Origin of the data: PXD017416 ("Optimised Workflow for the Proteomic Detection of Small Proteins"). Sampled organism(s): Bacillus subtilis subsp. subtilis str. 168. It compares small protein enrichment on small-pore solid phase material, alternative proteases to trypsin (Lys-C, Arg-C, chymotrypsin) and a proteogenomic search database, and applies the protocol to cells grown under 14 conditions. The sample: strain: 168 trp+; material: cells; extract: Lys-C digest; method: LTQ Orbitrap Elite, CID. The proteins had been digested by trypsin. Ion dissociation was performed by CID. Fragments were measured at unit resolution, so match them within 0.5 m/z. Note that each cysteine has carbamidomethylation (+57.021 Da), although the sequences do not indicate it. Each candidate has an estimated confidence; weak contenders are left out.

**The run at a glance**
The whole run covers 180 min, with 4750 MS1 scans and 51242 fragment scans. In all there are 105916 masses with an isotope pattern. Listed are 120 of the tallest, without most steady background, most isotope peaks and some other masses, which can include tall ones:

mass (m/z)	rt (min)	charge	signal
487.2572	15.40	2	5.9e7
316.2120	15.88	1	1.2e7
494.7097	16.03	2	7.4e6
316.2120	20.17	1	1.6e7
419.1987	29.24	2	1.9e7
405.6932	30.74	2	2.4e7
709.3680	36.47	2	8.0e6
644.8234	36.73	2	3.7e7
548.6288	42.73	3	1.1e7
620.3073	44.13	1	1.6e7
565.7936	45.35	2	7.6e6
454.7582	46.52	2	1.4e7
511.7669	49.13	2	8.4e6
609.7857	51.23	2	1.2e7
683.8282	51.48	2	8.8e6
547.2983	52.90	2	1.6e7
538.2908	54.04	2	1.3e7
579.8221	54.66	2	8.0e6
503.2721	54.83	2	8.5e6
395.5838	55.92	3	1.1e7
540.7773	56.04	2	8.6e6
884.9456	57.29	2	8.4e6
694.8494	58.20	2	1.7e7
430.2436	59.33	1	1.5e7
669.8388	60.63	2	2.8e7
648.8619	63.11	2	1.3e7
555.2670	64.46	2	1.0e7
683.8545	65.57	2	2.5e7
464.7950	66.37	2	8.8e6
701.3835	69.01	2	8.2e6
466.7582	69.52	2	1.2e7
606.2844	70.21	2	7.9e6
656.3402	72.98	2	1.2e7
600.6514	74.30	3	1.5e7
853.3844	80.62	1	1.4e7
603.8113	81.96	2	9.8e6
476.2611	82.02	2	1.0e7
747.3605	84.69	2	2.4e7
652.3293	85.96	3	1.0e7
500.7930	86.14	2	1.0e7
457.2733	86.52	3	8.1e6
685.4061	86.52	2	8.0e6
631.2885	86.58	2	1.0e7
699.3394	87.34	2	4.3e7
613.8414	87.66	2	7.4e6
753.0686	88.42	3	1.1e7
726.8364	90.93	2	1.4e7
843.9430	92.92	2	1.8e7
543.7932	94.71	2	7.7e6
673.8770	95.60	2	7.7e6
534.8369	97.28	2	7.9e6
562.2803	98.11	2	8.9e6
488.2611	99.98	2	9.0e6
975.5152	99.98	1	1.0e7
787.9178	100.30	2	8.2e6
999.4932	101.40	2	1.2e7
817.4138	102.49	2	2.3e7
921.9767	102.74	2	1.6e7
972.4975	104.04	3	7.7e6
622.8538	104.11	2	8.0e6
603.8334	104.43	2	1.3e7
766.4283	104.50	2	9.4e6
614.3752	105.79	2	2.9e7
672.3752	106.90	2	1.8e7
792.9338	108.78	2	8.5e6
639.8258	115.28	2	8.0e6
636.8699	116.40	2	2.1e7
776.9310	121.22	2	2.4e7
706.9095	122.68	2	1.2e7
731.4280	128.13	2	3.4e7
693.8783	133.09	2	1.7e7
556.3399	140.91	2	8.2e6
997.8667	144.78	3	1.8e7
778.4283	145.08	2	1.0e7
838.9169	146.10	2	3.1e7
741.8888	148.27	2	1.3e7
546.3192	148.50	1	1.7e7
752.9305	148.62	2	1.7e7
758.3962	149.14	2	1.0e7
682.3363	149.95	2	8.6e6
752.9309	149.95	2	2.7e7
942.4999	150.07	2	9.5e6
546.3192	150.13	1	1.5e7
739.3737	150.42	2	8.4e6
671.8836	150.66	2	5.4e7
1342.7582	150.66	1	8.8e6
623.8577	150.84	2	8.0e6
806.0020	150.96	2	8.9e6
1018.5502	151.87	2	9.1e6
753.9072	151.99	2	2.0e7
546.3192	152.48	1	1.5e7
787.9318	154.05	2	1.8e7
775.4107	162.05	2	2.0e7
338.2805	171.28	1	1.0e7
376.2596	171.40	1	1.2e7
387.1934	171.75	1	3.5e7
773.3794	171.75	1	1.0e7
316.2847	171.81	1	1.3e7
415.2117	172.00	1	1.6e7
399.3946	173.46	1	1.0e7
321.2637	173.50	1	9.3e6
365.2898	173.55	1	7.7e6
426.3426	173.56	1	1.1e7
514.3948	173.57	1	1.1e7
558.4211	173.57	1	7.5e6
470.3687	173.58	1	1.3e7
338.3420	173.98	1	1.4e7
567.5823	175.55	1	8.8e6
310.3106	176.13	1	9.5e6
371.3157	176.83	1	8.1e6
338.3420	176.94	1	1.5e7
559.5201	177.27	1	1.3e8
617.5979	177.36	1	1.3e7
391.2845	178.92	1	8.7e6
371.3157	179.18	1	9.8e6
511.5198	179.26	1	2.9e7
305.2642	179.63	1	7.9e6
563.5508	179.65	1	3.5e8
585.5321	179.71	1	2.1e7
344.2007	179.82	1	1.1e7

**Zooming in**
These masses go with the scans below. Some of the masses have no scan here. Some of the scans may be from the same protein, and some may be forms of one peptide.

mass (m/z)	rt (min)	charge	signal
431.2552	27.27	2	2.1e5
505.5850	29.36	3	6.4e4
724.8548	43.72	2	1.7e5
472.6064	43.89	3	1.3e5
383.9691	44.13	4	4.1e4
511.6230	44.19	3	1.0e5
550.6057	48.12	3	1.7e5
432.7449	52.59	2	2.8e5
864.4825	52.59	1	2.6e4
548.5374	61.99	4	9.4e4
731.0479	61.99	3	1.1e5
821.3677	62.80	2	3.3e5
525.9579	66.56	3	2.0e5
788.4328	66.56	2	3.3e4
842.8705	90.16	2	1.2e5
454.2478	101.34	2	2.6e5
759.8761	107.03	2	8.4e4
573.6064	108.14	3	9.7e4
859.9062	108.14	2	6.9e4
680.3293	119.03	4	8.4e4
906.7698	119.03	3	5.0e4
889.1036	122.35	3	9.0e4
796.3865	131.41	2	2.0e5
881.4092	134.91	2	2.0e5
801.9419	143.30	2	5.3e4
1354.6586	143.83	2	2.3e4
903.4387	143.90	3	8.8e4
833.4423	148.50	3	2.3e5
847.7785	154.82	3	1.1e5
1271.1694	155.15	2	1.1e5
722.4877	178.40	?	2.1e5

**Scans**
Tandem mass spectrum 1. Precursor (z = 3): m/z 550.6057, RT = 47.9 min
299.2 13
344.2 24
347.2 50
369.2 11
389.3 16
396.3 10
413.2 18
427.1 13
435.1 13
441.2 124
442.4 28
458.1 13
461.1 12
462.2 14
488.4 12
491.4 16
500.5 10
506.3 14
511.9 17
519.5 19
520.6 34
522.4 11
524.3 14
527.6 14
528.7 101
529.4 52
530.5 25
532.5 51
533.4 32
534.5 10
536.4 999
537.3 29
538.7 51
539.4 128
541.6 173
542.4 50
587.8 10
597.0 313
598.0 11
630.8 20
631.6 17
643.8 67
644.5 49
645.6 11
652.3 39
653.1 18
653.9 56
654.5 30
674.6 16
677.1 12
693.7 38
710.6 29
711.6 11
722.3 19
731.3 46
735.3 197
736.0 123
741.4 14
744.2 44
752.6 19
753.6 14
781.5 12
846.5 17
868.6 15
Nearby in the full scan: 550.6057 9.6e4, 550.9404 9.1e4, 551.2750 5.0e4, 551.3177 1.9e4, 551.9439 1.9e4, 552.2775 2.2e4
ID: [Carbamyl]-HYNPNLSYRDVTK
Confidence in the match: 85%
Protein: Asparagine synthetase [glutamine-hydrolyzing] 1 (asnB, P54420)
Labelled peaks:
* 347.2 = y3
* 597.0 = y10^2
* 653.9 = y11^2
* 735.3 = y12^2
* 344.2 = b2
* 539.4 = y9-18^2
* 441.2 = b3-17
* 442.4 = b3-17 M+1

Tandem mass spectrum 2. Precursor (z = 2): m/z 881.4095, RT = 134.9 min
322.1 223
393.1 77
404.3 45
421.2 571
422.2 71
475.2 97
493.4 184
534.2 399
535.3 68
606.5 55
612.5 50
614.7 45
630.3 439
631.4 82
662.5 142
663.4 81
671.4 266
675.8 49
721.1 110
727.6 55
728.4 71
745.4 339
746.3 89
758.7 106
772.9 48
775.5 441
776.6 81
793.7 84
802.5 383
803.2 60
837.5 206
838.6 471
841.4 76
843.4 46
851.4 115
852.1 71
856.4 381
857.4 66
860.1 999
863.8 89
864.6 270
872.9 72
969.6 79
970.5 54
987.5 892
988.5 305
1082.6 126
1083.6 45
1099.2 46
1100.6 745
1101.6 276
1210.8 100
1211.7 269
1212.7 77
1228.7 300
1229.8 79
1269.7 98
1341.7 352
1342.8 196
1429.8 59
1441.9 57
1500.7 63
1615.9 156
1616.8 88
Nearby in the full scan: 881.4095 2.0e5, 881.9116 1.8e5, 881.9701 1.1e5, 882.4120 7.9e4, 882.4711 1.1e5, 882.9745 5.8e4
ID: [Carbamyl]-DYVLQLLEDHCADK
Confidence in the match: 90%
Protein: Asparagine synthetase [glutamine-hydrolyzing] 1 (asnB, P54420)
Labelled peaks:
* 493.4 = y4
* 630.3 = y5
* 745.4 = y6
* 987.5 = y8
* 1100.6 = y9
* 1228.7 = y10
* 1341.7 = y11
* 671.4 = y11^2
* 721.1 = y12^2
* 802.5 = y13^2
* 322.1 = b2
* 421.2 = b3
* 534.2 = b4
* 662.5 = b5
* 775.5 = b6
* 1269.7 = b10
* 1429.8 = b11
* 1500.7 = b12
* 1615.9 = b13
* 475.2 = y4-18
* 728.4 = y6-17
* 969.6 = y8-18
* 1082.6 = y9-18
* 1211.7 = y10-17
* 793.7 = y13-18^2
* 404.3 = b3-17
* 758.7 = b6-17
* 393.1 = a3
* 422.2 = b3 M+1
* 535.3 = b4 M+1
* 631.4 = y5 M+1
* 663.4 = b5 M+1
* 746.3 = y6 M+1
* 776.6 = b6 M+1
* 988.5 = y8 M+1
* 1101.6 = y9 M+1
* 1212.7 = y10-17 M+1
* 1229.8 = y10 M+1
* 1342.8 = y11 M+1
* 1616.8 = b13 M+1

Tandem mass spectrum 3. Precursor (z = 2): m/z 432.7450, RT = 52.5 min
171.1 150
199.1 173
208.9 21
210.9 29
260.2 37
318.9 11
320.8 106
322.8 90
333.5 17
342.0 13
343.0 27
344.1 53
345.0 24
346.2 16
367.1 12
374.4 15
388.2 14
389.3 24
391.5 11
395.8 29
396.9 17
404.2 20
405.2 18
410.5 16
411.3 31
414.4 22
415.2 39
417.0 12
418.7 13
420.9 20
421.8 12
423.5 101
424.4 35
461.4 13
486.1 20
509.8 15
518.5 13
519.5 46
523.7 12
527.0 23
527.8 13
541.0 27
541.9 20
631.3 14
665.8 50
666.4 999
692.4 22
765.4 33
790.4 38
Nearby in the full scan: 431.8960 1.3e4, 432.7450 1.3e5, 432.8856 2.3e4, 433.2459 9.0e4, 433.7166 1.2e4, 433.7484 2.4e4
ID: VVFDVASK
Confidence in the match: 98%
Protein: Asparagine synthetase [glutamine-hydrolyzing] 1 (asnB, P54420)
Labelled peaks:
* 404.2 = y4
* 519.5 = y5
* 260.2 = y5^2
* 666.4 = y6
* 765.4 = y7
* 199.1 = b2
* 171.1 = a2
* 423.5 = parent-18^2

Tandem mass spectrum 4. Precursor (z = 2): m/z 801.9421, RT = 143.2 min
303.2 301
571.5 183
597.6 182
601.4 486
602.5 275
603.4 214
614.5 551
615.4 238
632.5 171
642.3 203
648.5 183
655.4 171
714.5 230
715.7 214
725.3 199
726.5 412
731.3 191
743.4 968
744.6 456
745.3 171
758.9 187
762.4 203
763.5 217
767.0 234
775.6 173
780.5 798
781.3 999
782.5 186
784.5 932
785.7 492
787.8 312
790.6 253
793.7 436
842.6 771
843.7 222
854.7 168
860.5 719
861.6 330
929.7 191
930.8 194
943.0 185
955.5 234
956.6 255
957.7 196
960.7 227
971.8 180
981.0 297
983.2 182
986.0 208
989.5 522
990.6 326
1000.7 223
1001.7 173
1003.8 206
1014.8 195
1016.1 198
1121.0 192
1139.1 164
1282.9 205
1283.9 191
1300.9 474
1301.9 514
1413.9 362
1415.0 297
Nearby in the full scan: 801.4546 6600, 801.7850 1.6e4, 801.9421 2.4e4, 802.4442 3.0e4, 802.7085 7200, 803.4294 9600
ID: [Carbamyl]-VVFDVASKIPDELK
Confidence in the match: 35%
Protein: Asparagine synthetase [glutamine-hydrolyzing] 1 (asnB, P54420), if the peptide is right
Labelled peaks:
* 601.4 = y5
* 714.5 = y6
* 842.6 = y7
* 929.7 = y8
* 1000.7 = y9
* 743.4 = b7-18
* 793.7 = parent-17^2
* 843.7 = y7 M+1
* 1001.7 = y9 M+1

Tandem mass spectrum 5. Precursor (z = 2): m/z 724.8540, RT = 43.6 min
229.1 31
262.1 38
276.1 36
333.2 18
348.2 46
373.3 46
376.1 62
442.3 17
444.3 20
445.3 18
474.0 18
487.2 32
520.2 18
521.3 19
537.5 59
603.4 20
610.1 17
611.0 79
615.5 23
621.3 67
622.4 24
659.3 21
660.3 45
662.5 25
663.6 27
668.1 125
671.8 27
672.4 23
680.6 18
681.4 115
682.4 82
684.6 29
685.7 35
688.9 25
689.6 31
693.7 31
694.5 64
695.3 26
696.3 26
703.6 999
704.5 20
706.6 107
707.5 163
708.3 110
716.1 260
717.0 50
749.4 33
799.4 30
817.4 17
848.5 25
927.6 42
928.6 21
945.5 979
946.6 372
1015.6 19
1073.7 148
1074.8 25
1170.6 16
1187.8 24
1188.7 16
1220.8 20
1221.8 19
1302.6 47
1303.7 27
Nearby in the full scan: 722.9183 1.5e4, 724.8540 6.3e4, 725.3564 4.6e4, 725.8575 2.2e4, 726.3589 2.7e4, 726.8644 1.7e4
ID: [Carbamyl]-ANFKPVQTEEDK
Confidence in the match: 90%
Protein: Asparagine synthetase [glutamine-hydrolyzing] 1 (asnB, P54420)
Labelled peaks:
* 262.1 = y2
* 520.2 = y4
* 621.3 = y5
* 749.4 = y6
* 848.5 = y7
* 945.5 = y8
* 1073.7 = y9
* 537.5 = y9^2
* 611.0 = y10^2
* 668.1 = y11^2
* 229.1 = b2
* 376.1 = b3
* 1187.8 = b10
* 1302.6 = b11
* 373.3 = y3-18
* 927.6 = y8-18
* 487.2 = b4-17
* 348.2 = a3
* 672.4 = a6
* 716.1 = parent-18^2
* 622.4 = y5 M+1
* 946.6 = y8 M+1
* 1074.8 = y9 M+1
* 1188.7 = b10 M+1
* 1303.7 = b11 M+1

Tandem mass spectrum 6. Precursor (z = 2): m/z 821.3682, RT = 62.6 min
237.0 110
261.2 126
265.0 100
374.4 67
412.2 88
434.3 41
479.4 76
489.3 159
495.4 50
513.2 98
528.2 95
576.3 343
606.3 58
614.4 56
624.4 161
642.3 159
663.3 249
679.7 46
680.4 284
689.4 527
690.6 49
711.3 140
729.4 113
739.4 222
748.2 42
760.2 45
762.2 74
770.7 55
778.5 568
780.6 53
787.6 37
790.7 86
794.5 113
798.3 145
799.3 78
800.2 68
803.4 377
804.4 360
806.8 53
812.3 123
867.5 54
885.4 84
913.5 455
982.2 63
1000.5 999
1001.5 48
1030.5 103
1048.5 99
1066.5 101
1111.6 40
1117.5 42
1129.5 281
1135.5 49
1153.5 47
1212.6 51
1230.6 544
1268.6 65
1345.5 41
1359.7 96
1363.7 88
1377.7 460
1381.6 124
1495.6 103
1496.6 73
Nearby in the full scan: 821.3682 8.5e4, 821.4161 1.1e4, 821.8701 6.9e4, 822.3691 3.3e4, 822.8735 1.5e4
ID: TYFTESSSYSDINK
Confidence in the match: 99%
Protein: Asparagine synthetase [glutamine-hydrolyzing] 1 (asnB, P54420)
Labelled peaks:
* 261.2 = y2
* 374.4 = y3
* 489.3 = y4
* 576.3 = y5
* 739.4 = y6
* 913.5 = y8
* 1000.5 = y9
* 1129.5 = y10
* 1230.6 = y11
* 1377.7 = y12
* 689.4 = y12^2
* 265.0 = b2
* 412.2 = b3
* 513.2 = b4
* 642.3 = b5
* 729.4 = b6
* 1066.5 = b9
* 1153.5 = b10
* 1268.6 = b11
* 1381.6 = b12
* 1495.6 = b13
* 1111.6 = y10-18
* 1212.6 = y11-18
* 1359.7 = y12-18
* 680.4 = y12-18^2
* 495.4 = b4-18
* 624.4 = b5-18
* 711.3 = b6-18
* 798.3 = b7-18
* 885.4 = b8-18
* 1048.5 = b9-18
* 1135.5 = b10-18
* 1363.7 = b12-18
* 237.0 = a2
* 614.4 = a5
* 812.3 = parent-18^2
* 799.3 = b7-18 M+1
* 1001.5 = y9 M+1
* 1496.6 = b13 M+1

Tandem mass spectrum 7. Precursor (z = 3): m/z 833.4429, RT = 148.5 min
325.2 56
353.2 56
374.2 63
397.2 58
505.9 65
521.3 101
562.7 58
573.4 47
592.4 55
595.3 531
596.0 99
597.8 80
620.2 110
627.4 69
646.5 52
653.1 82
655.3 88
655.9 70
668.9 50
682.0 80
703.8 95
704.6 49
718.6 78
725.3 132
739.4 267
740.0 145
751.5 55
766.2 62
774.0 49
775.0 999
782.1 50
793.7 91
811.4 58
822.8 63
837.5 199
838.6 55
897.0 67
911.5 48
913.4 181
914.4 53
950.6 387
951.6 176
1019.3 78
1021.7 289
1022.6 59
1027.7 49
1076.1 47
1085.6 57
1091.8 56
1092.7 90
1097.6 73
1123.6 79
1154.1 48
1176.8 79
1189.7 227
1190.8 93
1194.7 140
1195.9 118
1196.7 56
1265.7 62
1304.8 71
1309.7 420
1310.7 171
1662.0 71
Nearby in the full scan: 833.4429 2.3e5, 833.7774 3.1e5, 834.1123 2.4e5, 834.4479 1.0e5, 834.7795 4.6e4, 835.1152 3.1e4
ID: IVWHFDDPLADPAAIPLYFVAK
Confidence in the match: 99%
Protein: Asparagine synthetase [glutamine-hydrolyzing] 1 (asnB, P54420)
Labelled peaks:
* 627.4 = y5
* 837.5 = y7
* 950.6 = y8
* 1021.7 = y9
* 1092.7 = y10
* 1189.7 = y11
* 595.3 = y11^2
* 1304.8 = y12
* 653.1 = y12^2
* 793.7 = y15^2
* 913.4 = b7
* 505.9 = b8^2
* 1123.6 = b9
* 1194.7 = b10
* 597.8 = b10^2
* 1309.7 = b11
* 655.3 = b11^2
* 703.8 = b12^2
* 739.4 = b13^2
* 775.0 = b14^2
* 1091.8 = b19^2
* 1176.8 = b21^2
* 646.5 = b11-18^2
* 838.6 = y7 M+1
* 914.4 = b7 M+1
* 951.6 = y8 M+1
* 1022.6 = y9 M+1
* 1190.8 = y11 M+1
* 1195.9 = b10 M+1
* 1310.7 = b11 M+1

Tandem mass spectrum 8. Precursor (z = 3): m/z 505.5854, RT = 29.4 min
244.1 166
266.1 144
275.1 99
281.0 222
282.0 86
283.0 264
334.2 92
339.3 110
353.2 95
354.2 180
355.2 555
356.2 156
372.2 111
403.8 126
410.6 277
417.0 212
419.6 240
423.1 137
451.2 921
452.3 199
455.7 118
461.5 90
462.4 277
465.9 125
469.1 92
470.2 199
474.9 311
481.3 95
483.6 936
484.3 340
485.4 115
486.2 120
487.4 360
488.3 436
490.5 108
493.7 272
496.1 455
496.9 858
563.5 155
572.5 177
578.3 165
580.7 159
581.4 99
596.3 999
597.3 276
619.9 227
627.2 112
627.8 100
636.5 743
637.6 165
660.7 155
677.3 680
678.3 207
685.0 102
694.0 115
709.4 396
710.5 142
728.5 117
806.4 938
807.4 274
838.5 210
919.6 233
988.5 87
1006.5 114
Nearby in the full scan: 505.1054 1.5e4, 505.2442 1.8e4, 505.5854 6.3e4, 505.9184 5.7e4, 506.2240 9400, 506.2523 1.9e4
ID: RYMPEELSHQPK
Confidence in the match: 99%
Protein: Asparagine synthetase [glutamine-hydrolyzing] 1 (asnB, P54420)
Labelled peaks:
* 244.1 = y2
* 372.2 = y3
* 596.3 = y5
* 709.4 = y6
* 355.2 = y6^2
* 838.5 = y7
* 484.3 = y8^2
* 451.2 = b3
* 677.3 = b5
* 339.3 = b5^2
* 806.4 = b6
* 403.8 = b6^2
* 1006.5 = b8
* 572.5 = b9^2
* 636.5 = b10^2
* 685.0 = b11^2
* 578.3 = y5-18
* 563.5 = b9-18^2
* 452.3 = b3 M+1
* 597.3 = y5 M+1
* 678.3 = b5 M+1
* 710.5 = y6 M+1
* 807.4 = b6 M+1

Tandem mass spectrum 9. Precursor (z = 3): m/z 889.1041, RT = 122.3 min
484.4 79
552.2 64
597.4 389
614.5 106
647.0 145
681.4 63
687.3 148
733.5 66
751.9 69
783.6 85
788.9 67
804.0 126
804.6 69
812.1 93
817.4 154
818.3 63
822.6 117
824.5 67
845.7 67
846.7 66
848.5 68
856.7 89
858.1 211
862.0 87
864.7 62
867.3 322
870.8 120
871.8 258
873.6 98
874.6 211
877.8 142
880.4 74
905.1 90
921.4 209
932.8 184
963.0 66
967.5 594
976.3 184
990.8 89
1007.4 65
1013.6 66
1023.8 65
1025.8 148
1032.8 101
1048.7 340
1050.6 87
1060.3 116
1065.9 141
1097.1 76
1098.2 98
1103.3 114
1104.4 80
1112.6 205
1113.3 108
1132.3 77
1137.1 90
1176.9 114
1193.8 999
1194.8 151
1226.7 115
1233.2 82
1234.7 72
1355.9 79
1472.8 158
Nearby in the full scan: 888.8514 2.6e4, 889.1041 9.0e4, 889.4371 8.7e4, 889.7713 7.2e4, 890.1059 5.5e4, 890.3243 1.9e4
ID: EALQQYMSFQFVPEPSTLDAHVK
Confidence in the match: 99%
Protein: Asparagine synthetase [glutamine-hydrolyzing] 1 (asnB, P54420)
Labelled peaks:
* 783.6 = y7
* 484.4 = y9^2
* 1193.8 = y11
* 597.4 = y11^2
* 647.0 = y12^2
* 858.1 = y15^2
* 1048.7 = y18^2
* 1112.6 = y19^2
* 1176.9 = y20^2
* 1233.2 = y21^2
* 822.6 = y21^3
* 733.5 = b6
* 864.7 = b7
* 1226.7 = b10
* 687.3 = b11^2
* 1472.8 = b12
* 1194.8 = y11 M+1

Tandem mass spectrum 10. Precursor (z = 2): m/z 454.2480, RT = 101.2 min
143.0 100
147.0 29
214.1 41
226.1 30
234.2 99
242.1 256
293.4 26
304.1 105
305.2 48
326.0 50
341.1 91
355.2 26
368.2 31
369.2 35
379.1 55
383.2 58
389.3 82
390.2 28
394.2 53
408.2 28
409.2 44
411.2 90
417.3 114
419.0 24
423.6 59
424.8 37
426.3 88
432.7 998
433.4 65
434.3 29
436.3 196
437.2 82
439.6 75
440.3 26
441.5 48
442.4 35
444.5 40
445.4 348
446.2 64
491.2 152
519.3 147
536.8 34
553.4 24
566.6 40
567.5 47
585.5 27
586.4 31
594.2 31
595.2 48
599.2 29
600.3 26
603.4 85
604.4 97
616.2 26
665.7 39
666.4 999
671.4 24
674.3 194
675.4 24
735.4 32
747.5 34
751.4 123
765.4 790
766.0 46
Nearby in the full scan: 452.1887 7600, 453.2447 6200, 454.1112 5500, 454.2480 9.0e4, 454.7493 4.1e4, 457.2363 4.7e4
Compared with scan 3, this peptide measures about 43.01 Da heavier. Recurring here: scan 3's y5, y6 and y7. Shifted by that mass: that scan's b2 to 242.1.
ID: [Carbamyl]-VVFDVASK
Confidence in the match: 85%
Protein: Asparagine synthetase [glutamine-hydrolyzing] 1 (asnB, P54420)
Labelled peaks:
* 147.0 = y1
* 234.2 = y2
* 519.3 = y5
* 666.4 = y6
* 765.4 = y7
* 143.0 = b1
* 242.1 = b2
* 389.3 = b3
* 603.4 = b5
* 674.3 = b6
* 747.5 = y7-18
* 445.4 = parent-18^2
* 390.2 = b3 M+1
* 675.4 = b6 M+1

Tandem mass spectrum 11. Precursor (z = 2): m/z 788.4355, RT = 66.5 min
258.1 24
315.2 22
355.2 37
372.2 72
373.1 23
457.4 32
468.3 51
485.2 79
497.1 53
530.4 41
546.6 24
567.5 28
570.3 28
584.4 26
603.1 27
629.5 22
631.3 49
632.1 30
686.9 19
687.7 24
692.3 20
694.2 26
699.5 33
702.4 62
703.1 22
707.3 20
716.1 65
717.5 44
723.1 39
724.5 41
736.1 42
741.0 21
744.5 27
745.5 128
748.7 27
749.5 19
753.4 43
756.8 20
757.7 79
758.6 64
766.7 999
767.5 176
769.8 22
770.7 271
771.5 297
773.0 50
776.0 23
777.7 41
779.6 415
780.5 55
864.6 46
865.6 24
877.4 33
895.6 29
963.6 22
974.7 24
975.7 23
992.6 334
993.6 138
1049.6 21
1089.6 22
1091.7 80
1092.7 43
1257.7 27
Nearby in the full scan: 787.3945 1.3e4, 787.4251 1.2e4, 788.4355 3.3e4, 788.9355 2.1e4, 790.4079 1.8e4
ID: none found

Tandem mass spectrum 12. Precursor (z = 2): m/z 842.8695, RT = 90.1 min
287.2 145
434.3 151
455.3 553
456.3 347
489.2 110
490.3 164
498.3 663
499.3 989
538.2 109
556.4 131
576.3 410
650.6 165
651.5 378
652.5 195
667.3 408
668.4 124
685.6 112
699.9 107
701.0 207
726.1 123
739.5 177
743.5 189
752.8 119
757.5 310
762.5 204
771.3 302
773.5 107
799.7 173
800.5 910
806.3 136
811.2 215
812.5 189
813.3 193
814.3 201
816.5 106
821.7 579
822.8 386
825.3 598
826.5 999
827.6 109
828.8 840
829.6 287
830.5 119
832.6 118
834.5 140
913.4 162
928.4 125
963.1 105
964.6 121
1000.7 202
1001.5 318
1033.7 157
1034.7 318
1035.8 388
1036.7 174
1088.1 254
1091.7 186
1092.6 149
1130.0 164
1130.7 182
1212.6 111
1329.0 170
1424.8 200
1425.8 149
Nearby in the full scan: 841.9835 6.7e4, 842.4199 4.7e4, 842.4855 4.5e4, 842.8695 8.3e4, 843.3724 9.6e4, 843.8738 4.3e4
Compared with scan 6, this peptide measures about 43.00 Da heavier. Shared peaks include scan 6's y4, y5, y6, y8 and y9. Shifted by that mass: that scan's b3 to 455.3, b4 to 556.4, b5 to 685.6, b12 to 1424.8.
ID: [Carbamyl]-TYFTESSSYSDINK
Confidence in the match: 85%
Protein: Asparagine synthetase [glutamine-hydrolyzing] 1 (asnB, P54420)
Labelled peaks:
* 489.2 = y4
* 576.3 = y5
* 739.5 = y6
* 826.5 = y7
* 913.4 = y8
* 1000.7 = y9
* 771.3 = y13^2
* 455.3 = b3
* 556.4 = b4
* 685.6 = b5
* 1424.8 = b12
* 1212.6 = y11-18
* 538.2 = b4-18
* 667.3 = b5-18
* 928.4 = b8-18
* 668.4 = b5-18 M+1
* 827.6 = y7 M+1
* 1425.8 = b12 M+1

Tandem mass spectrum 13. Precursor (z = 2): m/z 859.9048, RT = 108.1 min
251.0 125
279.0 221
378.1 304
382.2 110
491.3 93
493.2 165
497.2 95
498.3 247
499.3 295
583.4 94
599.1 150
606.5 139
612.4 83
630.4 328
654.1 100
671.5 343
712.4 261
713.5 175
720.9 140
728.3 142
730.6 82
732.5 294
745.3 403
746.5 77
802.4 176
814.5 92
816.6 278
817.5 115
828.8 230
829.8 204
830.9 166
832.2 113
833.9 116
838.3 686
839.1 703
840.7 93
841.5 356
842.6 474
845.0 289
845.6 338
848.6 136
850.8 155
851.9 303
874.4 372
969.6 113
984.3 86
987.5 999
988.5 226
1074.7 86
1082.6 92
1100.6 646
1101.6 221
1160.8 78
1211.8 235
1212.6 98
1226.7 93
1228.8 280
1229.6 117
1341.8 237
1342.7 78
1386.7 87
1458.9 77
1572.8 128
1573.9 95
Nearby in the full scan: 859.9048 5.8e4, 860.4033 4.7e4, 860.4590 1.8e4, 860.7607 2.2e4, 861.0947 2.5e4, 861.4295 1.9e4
Against scan 2, this peptide measures about 43.01 Da lighter. The peaks in common include scan 2's y4, y5, y6, y8, y9, y10, y11 and y11^2. Moved by the same mass: scan 2's b2 to 279.0, b3 to 378.1, b4 to 491.3, b6 to 732.5, b10 to 1226.7.
ID: DYVLQLLEDHCADK
Confidence in the match: 99%
Protein: Asparagine synthetase [glutamine-hydrolyzing] 1 (asnB, P54420)
Labelled peaks:
* 493.2 = y4
* 630.4 = y5
* 745.3 = y6
* 874.4 = y7
* 987.5 = y8
* 1100.6 = y9
* 1228.8 = y10
* 1341.8 = y11
* 671.5 = y11^2
* 279.0 = b2
* 378.1 = b3
* 491.3 = b4
* 732.5 = b6
* 845.6 = b7
* 1226.7 = b10
* 1386.7 = b11
* 1572.8 = b13
* 612.4 = y5-18
* 728.3 = y6-17
* 251.0 = a2
* 988.5 = y8 M+1
* 1101.6 = y9 M+1
* 1229.6 = y10 M+1
* 1342.7 = y11 M+1
* 1573.9 = b13 M+1

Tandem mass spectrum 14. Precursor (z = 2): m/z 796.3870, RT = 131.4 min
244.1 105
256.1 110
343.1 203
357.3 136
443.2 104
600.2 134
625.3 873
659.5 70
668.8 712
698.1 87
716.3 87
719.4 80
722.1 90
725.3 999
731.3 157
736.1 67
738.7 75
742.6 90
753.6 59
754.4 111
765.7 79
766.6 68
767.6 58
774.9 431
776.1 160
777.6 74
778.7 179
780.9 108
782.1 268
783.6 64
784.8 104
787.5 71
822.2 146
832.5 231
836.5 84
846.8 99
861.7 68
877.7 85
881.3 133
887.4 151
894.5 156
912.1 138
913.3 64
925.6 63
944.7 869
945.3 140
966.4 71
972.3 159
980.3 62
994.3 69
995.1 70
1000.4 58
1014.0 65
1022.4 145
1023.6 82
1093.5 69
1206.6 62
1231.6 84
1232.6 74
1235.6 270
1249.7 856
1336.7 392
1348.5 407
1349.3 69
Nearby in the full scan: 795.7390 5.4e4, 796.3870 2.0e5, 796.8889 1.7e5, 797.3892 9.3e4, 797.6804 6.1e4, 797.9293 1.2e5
ID: [Carbamyl]-VISPEEYMNELPK
Confidence in the match: 85%
Protein: Asparagine synthetase [glutamine-hydrolyzing] 1 (asnB, P54420)
Labelled peaks:
* 244.1 = y2
* 357.3 = y3
* 600.2 = y5
* 731.3 = y6
* 894.5 = y7
* 1249.7 = y10
* 625.3 = y10^2
* 1336.7 = y11
* 668.8 = y11^2
* 725.3 = y12^2
* 256.1 = b2
* 343.1 = b3
* 698.1 = b6
* 1235.6 = b10
* 1348.5 = b11
* 1231.6 = y10-18
* 787.5 = parent-18^2

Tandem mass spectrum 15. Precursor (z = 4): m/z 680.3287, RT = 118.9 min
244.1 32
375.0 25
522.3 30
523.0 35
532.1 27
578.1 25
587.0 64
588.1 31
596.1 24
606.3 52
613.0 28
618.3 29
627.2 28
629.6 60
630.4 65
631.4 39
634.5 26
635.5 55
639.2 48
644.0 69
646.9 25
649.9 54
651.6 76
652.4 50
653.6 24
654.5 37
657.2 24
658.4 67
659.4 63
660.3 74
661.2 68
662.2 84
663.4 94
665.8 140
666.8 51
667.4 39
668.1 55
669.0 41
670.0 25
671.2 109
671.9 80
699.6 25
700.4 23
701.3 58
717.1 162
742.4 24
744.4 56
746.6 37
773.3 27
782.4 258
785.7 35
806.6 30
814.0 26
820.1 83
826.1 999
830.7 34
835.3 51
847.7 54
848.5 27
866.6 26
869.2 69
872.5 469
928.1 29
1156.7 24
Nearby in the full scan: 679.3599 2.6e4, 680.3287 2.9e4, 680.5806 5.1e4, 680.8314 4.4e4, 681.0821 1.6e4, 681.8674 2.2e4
ID: NEMNEWVRNIIQESQTDAYIHK
Confidence in the match: 99%
Protein: Asparagine synthetase [glutamine-hydrolyzing] 1 (asnB, P54420)
Labelled peaks:
* 660.3 = y11^2
* 717.1 = y12^2
* 782.4 = y19^3
* 826.1 = y20^3
* 244.1 = b2
* 375.0 = b3
* 618.3 = b5
* 872.5 = b14^2

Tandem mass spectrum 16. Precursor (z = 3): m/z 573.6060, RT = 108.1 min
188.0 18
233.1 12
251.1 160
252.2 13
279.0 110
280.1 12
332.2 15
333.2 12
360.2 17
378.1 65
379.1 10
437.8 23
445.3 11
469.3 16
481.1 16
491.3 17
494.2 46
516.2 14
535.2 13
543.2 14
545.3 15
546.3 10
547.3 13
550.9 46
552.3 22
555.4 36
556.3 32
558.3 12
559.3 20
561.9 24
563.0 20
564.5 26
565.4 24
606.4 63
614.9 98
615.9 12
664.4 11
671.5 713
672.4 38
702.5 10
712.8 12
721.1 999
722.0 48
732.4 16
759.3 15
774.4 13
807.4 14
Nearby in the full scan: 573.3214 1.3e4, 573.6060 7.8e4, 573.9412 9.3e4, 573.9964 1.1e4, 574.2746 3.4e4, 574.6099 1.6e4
The same neutral mass as scan 13, at another charge and at about the same time. Shared peaks include scan 13's b2, b3 and y11^2.
ID: DYVLQLLEDHCADK
Confidence in the match: 99%
Protein: Asparagine synthetase [glutamine-hydrolyzing] 1 (asnB, P54420)
Labelled peaks:
* 437.8 = y7^2
* 494.2 = y8^2
* 550.9 = y9^2
* 614.9 = y10^2
* 671.5 = y11^2
* 721.1 = y12^2
* 279.0 = b2
* 378.1 = b3
* 251.1 = a2
* 379.1 = b3 M+1

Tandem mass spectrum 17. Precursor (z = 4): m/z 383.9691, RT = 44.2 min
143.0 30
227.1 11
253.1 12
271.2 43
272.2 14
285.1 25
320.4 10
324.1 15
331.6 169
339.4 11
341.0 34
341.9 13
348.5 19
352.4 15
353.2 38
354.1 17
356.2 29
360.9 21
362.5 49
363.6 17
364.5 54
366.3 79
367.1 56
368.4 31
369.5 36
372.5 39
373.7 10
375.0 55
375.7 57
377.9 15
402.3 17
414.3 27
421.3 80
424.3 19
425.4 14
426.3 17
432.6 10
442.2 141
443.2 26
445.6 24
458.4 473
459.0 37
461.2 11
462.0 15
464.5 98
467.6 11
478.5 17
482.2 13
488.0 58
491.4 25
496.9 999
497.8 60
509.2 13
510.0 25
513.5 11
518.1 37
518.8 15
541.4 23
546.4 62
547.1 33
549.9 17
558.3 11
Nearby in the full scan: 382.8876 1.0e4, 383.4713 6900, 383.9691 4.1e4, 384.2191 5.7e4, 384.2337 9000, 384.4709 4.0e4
ID: AAEGIVPEHVLNRK
Confidence in the match: 99%
Protein: Asparagine synthetase [glutamine-hydrolyzing] 1 (asnB, P54420)
Labelled peaks:
* 496.9 = y8^2
* 331.6 = y8^3
* 546.4 = y9^2
* 464.5 = y12^3
* 143.0 = b2
* 442.2 = b5
* 541.4 = b6
* 458.4 = y12-18^3
* 443.2 = b5 M+1

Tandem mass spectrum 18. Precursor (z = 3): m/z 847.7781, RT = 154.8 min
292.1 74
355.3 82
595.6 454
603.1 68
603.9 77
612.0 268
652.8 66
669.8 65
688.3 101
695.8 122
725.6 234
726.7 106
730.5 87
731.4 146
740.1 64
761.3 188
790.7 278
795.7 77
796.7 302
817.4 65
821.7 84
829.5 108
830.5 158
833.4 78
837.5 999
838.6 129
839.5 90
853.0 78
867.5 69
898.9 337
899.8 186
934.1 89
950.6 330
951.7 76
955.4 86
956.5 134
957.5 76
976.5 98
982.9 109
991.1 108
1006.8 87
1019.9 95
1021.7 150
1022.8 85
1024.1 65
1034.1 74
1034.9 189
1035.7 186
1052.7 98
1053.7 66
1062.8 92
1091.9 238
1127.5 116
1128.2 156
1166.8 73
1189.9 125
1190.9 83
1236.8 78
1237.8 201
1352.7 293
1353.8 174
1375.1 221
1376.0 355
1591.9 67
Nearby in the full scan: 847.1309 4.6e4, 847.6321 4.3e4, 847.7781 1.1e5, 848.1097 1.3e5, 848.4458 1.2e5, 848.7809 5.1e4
Compared with scan 7, the neutral mass is about 43.01 Da heavier. The peaks in common include that scan's y7, y8, y9, y11, y11^2 and y12^2. Shifted by that mass, divided by the ion's charge: that scan's b7 to 956.5, b9 to 1166.8, b10 to 1237.8, b11 to 1352.7, b12^2 to 725.6.
ID: [Carbamyl]-IVWHFDDPLADPAAIPLYFVAK
Confidence in the match: 70%
Protein: Asparagine synthetase [glutamine-hydrolyzing] 1 (asnB, P54420), if the peptide is right
Labelled peaks:
* 837.5 = y7
* 950.6 = y8
* 1021.7 = y9
* 1189.9 = y11
* 595.6 = y11^2
* 652.8 = y12^2
* 1376.0 = y13
* 688.3 = y13^2
* 956.5 = b7
* 1166.8 = b9
* 1237.8 = b10
* 1352.7 = b11
* 725.6 = b12^2
* 761.3 = b13^2
* 1591.9 = b14
* 796.7 = b14^2
* 853.0 = b15^2
* 838.6 = y7 M+1
* 951.7 = y8 M+1
* 957.5 = b7 M+1
* 1022.8 = y9 M+1
* 1190.9 = y11 M+1
* 1353.8 = b11 M+1

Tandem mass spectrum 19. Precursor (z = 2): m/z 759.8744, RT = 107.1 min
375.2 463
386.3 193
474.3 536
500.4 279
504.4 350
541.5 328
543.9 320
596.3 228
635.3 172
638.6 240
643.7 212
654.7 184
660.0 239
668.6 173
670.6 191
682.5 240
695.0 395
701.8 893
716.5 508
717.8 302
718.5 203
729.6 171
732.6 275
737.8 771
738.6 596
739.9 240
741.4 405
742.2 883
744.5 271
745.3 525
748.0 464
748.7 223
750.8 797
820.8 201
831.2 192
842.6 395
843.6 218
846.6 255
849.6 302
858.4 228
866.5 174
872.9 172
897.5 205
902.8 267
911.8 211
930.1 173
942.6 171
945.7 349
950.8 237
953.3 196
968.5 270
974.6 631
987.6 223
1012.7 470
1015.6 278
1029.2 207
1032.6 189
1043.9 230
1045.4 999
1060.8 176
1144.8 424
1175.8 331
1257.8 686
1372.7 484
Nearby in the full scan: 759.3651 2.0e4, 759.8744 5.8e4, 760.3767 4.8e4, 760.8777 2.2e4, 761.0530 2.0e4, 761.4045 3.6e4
ID: [Carbamyl]-SLMVAQNDIEIDK
Confidence in the match: 80%
Protein: Asparagine synthetase [glutamine-hydrolyzing] 1 (asnB, P54420), if the peptide is right
Labelled peaks:
* 504.4 = y4
* 732.6 = y6
* 846.6 = y7
* 974.6 = y8
* 1045.4 = y9
* 1144.8 = y10
* 638.6 = y11^2
* 695.0 = y12^2
* 474.3 = b4
* 1015.6 = b9
* 1257.8 = b11
* 1372.7 = b12
* 375.2 = y3 or b3
* 750.8 = parent-18^2

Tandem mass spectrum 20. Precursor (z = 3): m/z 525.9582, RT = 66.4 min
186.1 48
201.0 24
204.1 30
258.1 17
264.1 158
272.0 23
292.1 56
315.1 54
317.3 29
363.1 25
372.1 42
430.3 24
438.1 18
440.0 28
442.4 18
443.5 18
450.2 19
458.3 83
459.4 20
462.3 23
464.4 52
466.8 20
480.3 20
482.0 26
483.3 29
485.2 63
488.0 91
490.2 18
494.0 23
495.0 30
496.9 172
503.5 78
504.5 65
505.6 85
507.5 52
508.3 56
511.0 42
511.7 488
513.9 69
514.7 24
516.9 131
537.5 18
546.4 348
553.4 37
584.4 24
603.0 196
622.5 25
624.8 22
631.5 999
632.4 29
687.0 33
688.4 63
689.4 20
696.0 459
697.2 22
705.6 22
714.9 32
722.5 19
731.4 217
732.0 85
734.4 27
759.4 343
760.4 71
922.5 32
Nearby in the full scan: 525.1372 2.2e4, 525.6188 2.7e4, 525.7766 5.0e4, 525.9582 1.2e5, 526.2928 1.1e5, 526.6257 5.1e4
Against scan 17, the neutral mass is about 43.01 Da heavier. Recurring here: that scan's y8^2 and y9^2. Shifted by that mass: scan 17's b2 to 186.1, b5 to 485.2, b6 to 584.4.
ID: [Carbamyl]-AAEGIVPEHVLNRK
Confidence in the match: 85%
Protein: Asparagine synthetase [glutamine-hydrolyzing] 1 (asnB, P54420)
Labelled peaks:
* 496.9 = y8^2
* 546.4 = y9^2
* 603.0 = y10^2
* 631.5 = y11^2
* 696.0 = y12^2
* 731.4 = y13^2
* 186.1 = b2
* 315.1 = b3
* 372.1 = b4
* 485.2 = b5
* 584.4 = b6
* 458.3 = y12-18^3
* 488.0 = y13^3 or y8-18^2

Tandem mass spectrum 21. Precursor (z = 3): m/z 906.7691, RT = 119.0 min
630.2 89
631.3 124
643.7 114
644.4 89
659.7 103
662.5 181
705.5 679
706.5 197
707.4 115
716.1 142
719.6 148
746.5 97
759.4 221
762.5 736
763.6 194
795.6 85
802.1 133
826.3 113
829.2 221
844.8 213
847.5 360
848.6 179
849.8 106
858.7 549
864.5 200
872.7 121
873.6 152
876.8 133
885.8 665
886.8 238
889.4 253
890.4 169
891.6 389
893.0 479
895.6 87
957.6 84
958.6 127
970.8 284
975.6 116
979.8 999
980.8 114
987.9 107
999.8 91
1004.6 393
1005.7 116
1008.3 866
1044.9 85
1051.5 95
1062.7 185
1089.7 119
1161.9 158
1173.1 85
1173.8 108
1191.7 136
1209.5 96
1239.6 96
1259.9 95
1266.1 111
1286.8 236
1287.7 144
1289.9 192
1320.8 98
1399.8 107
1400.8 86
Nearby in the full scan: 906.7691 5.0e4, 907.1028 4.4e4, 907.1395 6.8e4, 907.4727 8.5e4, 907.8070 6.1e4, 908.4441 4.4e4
ID: NEMNEWVRNIIQESQTDAYIHK
Confidence in the match: 99%
Protein: Asparagine synthetase [glutamine-hydrolyzing] 1 (asnB, P54420)
Labelled peaks:
* 631.3 = y5
* 746.5 = y6
* 847.5 = y7
* 975.6 = y8
* 1062.7 = y9
* 1191.7 = y10
* 1051.5 = y17^2
* 1173.1 = y19^2
* 1399.8 = b11
* 829.2 = b13^2
* 872.7 = b14^2
* 1044.9 = b17^2
* 1161.9 = b19^2
* 1286.8 = b21^2 or b10
* 848.6 = y7 M+1
* 1400.8 = b11 M+1

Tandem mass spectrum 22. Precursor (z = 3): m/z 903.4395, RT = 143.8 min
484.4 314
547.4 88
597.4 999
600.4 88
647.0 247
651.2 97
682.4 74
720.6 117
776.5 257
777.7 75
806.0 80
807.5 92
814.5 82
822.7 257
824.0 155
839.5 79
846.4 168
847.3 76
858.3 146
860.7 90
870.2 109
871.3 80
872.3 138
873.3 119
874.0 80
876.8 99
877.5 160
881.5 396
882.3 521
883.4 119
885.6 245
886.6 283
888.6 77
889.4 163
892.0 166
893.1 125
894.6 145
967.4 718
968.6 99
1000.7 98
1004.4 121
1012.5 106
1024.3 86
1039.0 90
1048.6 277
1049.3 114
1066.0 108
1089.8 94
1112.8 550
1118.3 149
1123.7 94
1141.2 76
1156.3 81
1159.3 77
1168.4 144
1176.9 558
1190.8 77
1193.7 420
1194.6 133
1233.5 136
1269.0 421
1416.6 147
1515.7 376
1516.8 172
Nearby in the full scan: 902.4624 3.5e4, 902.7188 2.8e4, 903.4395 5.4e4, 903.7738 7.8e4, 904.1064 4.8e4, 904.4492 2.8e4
Against scan 9, this peptide measures about 43.01 Da heavier. Shared peaks include scan 9's y11^2, y12^2, y15^2, y18^2, y19^2, y20^2, y21^2 and y21^3. Moved by the same mass: that scan's b6 to 776.5, b12 to 1515.7.
ID: [Carbamyl]-EALQQYMSFQFVPEPSTLDAHVK
Confidence in the match: 85%
Protein: Asparagine synthetase [glutamine-hydrolyzing] 1 (asnB, P54420)
Labelled peaks:
* 682.4 = y6
* 967.4 = y9
* 484.4 = y9^2
* 1193.7 = y11
* 597.4 = y11^2
* 647.0 = y12^2
* 720.6 = y13^2
* 858.3 = y15^2
* 1048.6 = y18^2
* 1112.8 = y19^2
* 1176.9 = y20^2
* 1233.5 = y21^2
* 822.7 = y21^3
* 1269.0 = y22^2
* 846.4 = y22^3
* 776.5 = b6
* 1141.2 = b9
* 1416.6 = b11
* 1515.7 = b12
* 889.4 = b7-18
* 1194.6 = y11 M+1
* 1516.8 = b12 M+1

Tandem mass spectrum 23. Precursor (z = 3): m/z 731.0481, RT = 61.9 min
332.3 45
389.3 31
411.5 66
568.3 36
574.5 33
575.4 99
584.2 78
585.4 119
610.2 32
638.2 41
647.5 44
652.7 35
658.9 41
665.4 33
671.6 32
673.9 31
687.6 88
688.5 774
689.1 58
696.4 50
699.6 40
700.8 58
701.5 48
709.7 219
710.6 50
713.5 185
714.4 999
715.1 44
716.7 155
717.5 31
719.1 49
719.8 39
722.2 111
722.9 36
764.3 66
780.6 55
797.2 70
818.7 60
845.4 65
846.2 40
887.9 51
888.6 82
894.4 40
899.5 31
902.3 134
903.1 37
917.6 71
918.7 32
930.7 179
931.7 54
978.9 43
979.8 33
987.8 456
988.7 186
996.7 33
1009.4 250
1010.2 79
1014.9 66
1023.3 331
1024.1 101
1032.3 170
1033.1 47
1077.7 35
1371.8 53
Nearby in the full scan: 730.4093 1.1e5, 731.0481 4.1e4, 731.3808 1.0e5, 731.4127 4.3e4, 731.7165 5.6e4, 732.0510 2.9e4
ID: SLLERGCTPLQDRYIGNAK
Confidence in the match: 99%
Protein: Asparagine synthetase [glutamine-hydrolyzing] 1 (asnB, P54420)
Labelled peaks:
* 332.3 = y3
* 389.3 = y4
* 665.4 = y6
* 688.5 = y12^2
* 917.6 = b8
* 845.4 = b14^2
* 902.3 = b15^2
* 987.8 = b17^2
* 1023.3 = b18^2
* 930.7 = b16^2 or y16-18^2
* 918.7 = b8 M+1

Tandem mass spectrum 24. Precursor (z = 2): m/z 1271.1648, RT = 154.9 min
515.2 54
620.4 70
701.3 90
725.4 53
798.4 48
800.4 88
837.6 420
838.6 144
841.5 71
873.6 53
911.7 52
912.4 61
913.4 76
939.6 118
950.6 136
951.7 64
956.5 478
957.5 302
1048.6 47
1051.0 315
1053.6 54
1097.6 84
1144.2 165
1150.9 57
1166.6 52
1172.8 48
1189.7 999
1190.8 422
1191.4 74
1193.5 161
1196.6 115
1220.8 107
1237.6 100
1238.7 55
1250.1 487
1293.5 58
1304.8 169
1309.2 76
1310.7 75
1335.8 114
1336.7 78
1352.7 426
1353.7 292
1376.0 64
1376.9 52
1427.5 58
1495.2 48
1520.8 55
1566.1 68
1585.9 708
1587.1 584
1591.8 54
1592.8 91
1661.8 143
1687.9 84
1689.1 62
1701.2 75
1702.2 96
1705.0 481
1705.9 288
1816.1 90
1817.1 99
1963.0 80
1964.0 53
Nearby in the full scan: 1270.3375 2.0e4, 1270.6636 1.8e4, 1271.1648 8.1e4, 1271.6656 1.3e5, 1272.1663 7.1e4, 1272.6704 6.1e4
Relative to scan 7, the neutral mass is about 43.01 Da heavier. Shared peaks include that scan's y7, y8, y11 and y12. Shifted by that mass, divided by the ion's charge: scan 7's b7 to 956.5, b9 to 1166.6, b10 to 1237.6, b11 to 1352.7, b12^2 to 725.4.
ID: [Carbamyl]-IVWHFDDPLADPAAIPLYFVAK
Confidence in the match: 75%
Protein: Asparagine synthetase [glutamine-hydrolyzing] 1 (asnB, P54420), if the peptide is right
Labelled peaks:
* 837.6 = y7
* 950.6 = y8
* 1189.7 = y11
* 1304.8 = y12
* 1585.9 = y15
* 1816.1 = y17
* 1963.0 = y18
* 1051.0 = y19^2
* 1193.5 = y21^2
* 841.5 = b6
* 956.5 = b7
* 1053.6 = b8
* 1166.6 = b9
* 1237.6 = b10
* 1352.7 = b11
* 725.4 = b12^2
* 1520.8 = b13
* 1591.8 = b14
* 1705.0 = b15
* 1172.8 = y11-17
* 838.6 = y7 M+1
* 951.7 = y8 M+1
* 957.5 = b7 M+1
* 1190.8 = y11 M+1
* 1238.7 = b10 M+1
* 1353.7 = b11 M+1
* 1587.1 = y15 M+1
* 1705.9 = b15 M+1
* 1817.1 = y17 M+1
* 1964.0 = y18 M+1

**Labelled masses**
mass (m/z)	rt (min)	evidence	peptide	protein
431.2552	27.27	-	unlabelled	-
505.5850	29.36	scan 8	RYMPEELSHQPK	asnB
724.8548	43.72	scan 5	[Carbamyl]-ANFKPVQTEEDK	asnB
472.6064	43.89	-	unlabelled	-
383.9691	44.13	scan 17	AAEGIVPEHVLNRK	asnB
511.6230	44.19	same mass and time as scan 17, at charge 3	AAEGIVPEHVLNRK	asnB
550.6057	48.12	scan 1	[Carbamyl]-HYNPNLSYRDVTK	asnB
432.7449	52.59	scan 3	VVFDVASK	asnB
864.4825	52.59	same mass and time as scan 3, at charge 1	VVFDVASK	asnB
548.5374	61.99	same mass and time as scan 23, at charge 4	SLLERGCTPLQDRYIGNAK	asnB
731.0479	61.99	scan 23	SLLERGCTPLQDRYIGNAK	asnB
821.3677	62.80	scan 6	TYFTESSSYSDINK	asnB
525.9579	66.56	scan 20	[Carbamyl]-AAEGIVPEHVLNRK	asnB
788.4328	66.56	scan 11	unlabelled	-
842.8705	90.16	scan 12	[Carbamyl]-TYFTESSSYSDINK	asnB
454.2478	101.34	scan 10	[Carbamyl]-VVFDVASK	asnB
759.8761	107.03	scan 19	[Carbamyl]-SLMVAQNDIEIDK (uncertain)	asnB, if the peptide is right
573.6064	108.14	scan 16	DYVLQLLEDHCADK	asnB
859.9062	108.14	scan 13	DYVLQLLEDHCADK	asnB
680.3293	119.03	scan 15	NEMNEWVRNIIQESQTDAYIHK	asnB
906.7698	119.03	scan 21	NEMNEWVRNIIQESQTDAYIHK	asnB
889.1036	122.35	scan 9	EALQQYMSFQFVPEPSTLDAHVK	asnB
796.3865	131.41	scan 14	[Carbamyl]-VISPEEYMNELPK	asnB
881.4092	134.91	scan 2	[Carbamyl]-DYVLQLLEDHCADK	asnB
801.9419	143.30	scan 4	[Carbamyl]-VVFDVASKIPDELK (only a guess)	asnB, if the peptide is right
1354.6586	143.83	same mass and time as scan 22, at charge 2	[Carbamyl]-EALQQYMSFQFVPEPSTLDAHVK	asnB
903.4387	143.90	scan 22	[Carbamyl]-EALQQYMSFQFVPEPSTLDAHVK	asnB
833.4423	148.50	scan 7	IVWHFDDPLADPAAIPLYFVAK	asnB
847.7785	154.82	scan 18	[Carbamyl]-IVWHFDDPLADPAAIPLYFVAK (uncertain)	asnB, if the peptide is right
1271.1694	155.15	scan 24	[Carbamyl]-IVWHFDDPLADPAAIPLYFVAK (uncertain)	asnB, if the peptide is right
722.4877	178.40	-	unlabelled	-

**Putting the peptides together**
- Scans 1, 2, 3, 5, 6, 7, 8, 9, 10, 12, 13, 14, 15, 16, 17, 20, 21, 22 and 23: 12 peptides of Asparagine synthetase [glutamine-hydrolyzing] 1 (asnB, P54420). These scans cover residues 179-201, 225-236, 316-350, 410-428, 441-467, 504-511, 530-543, 557-592 and 616-627 of its 632 residues. Scans 4, 18, 19 and 24 may belong here too.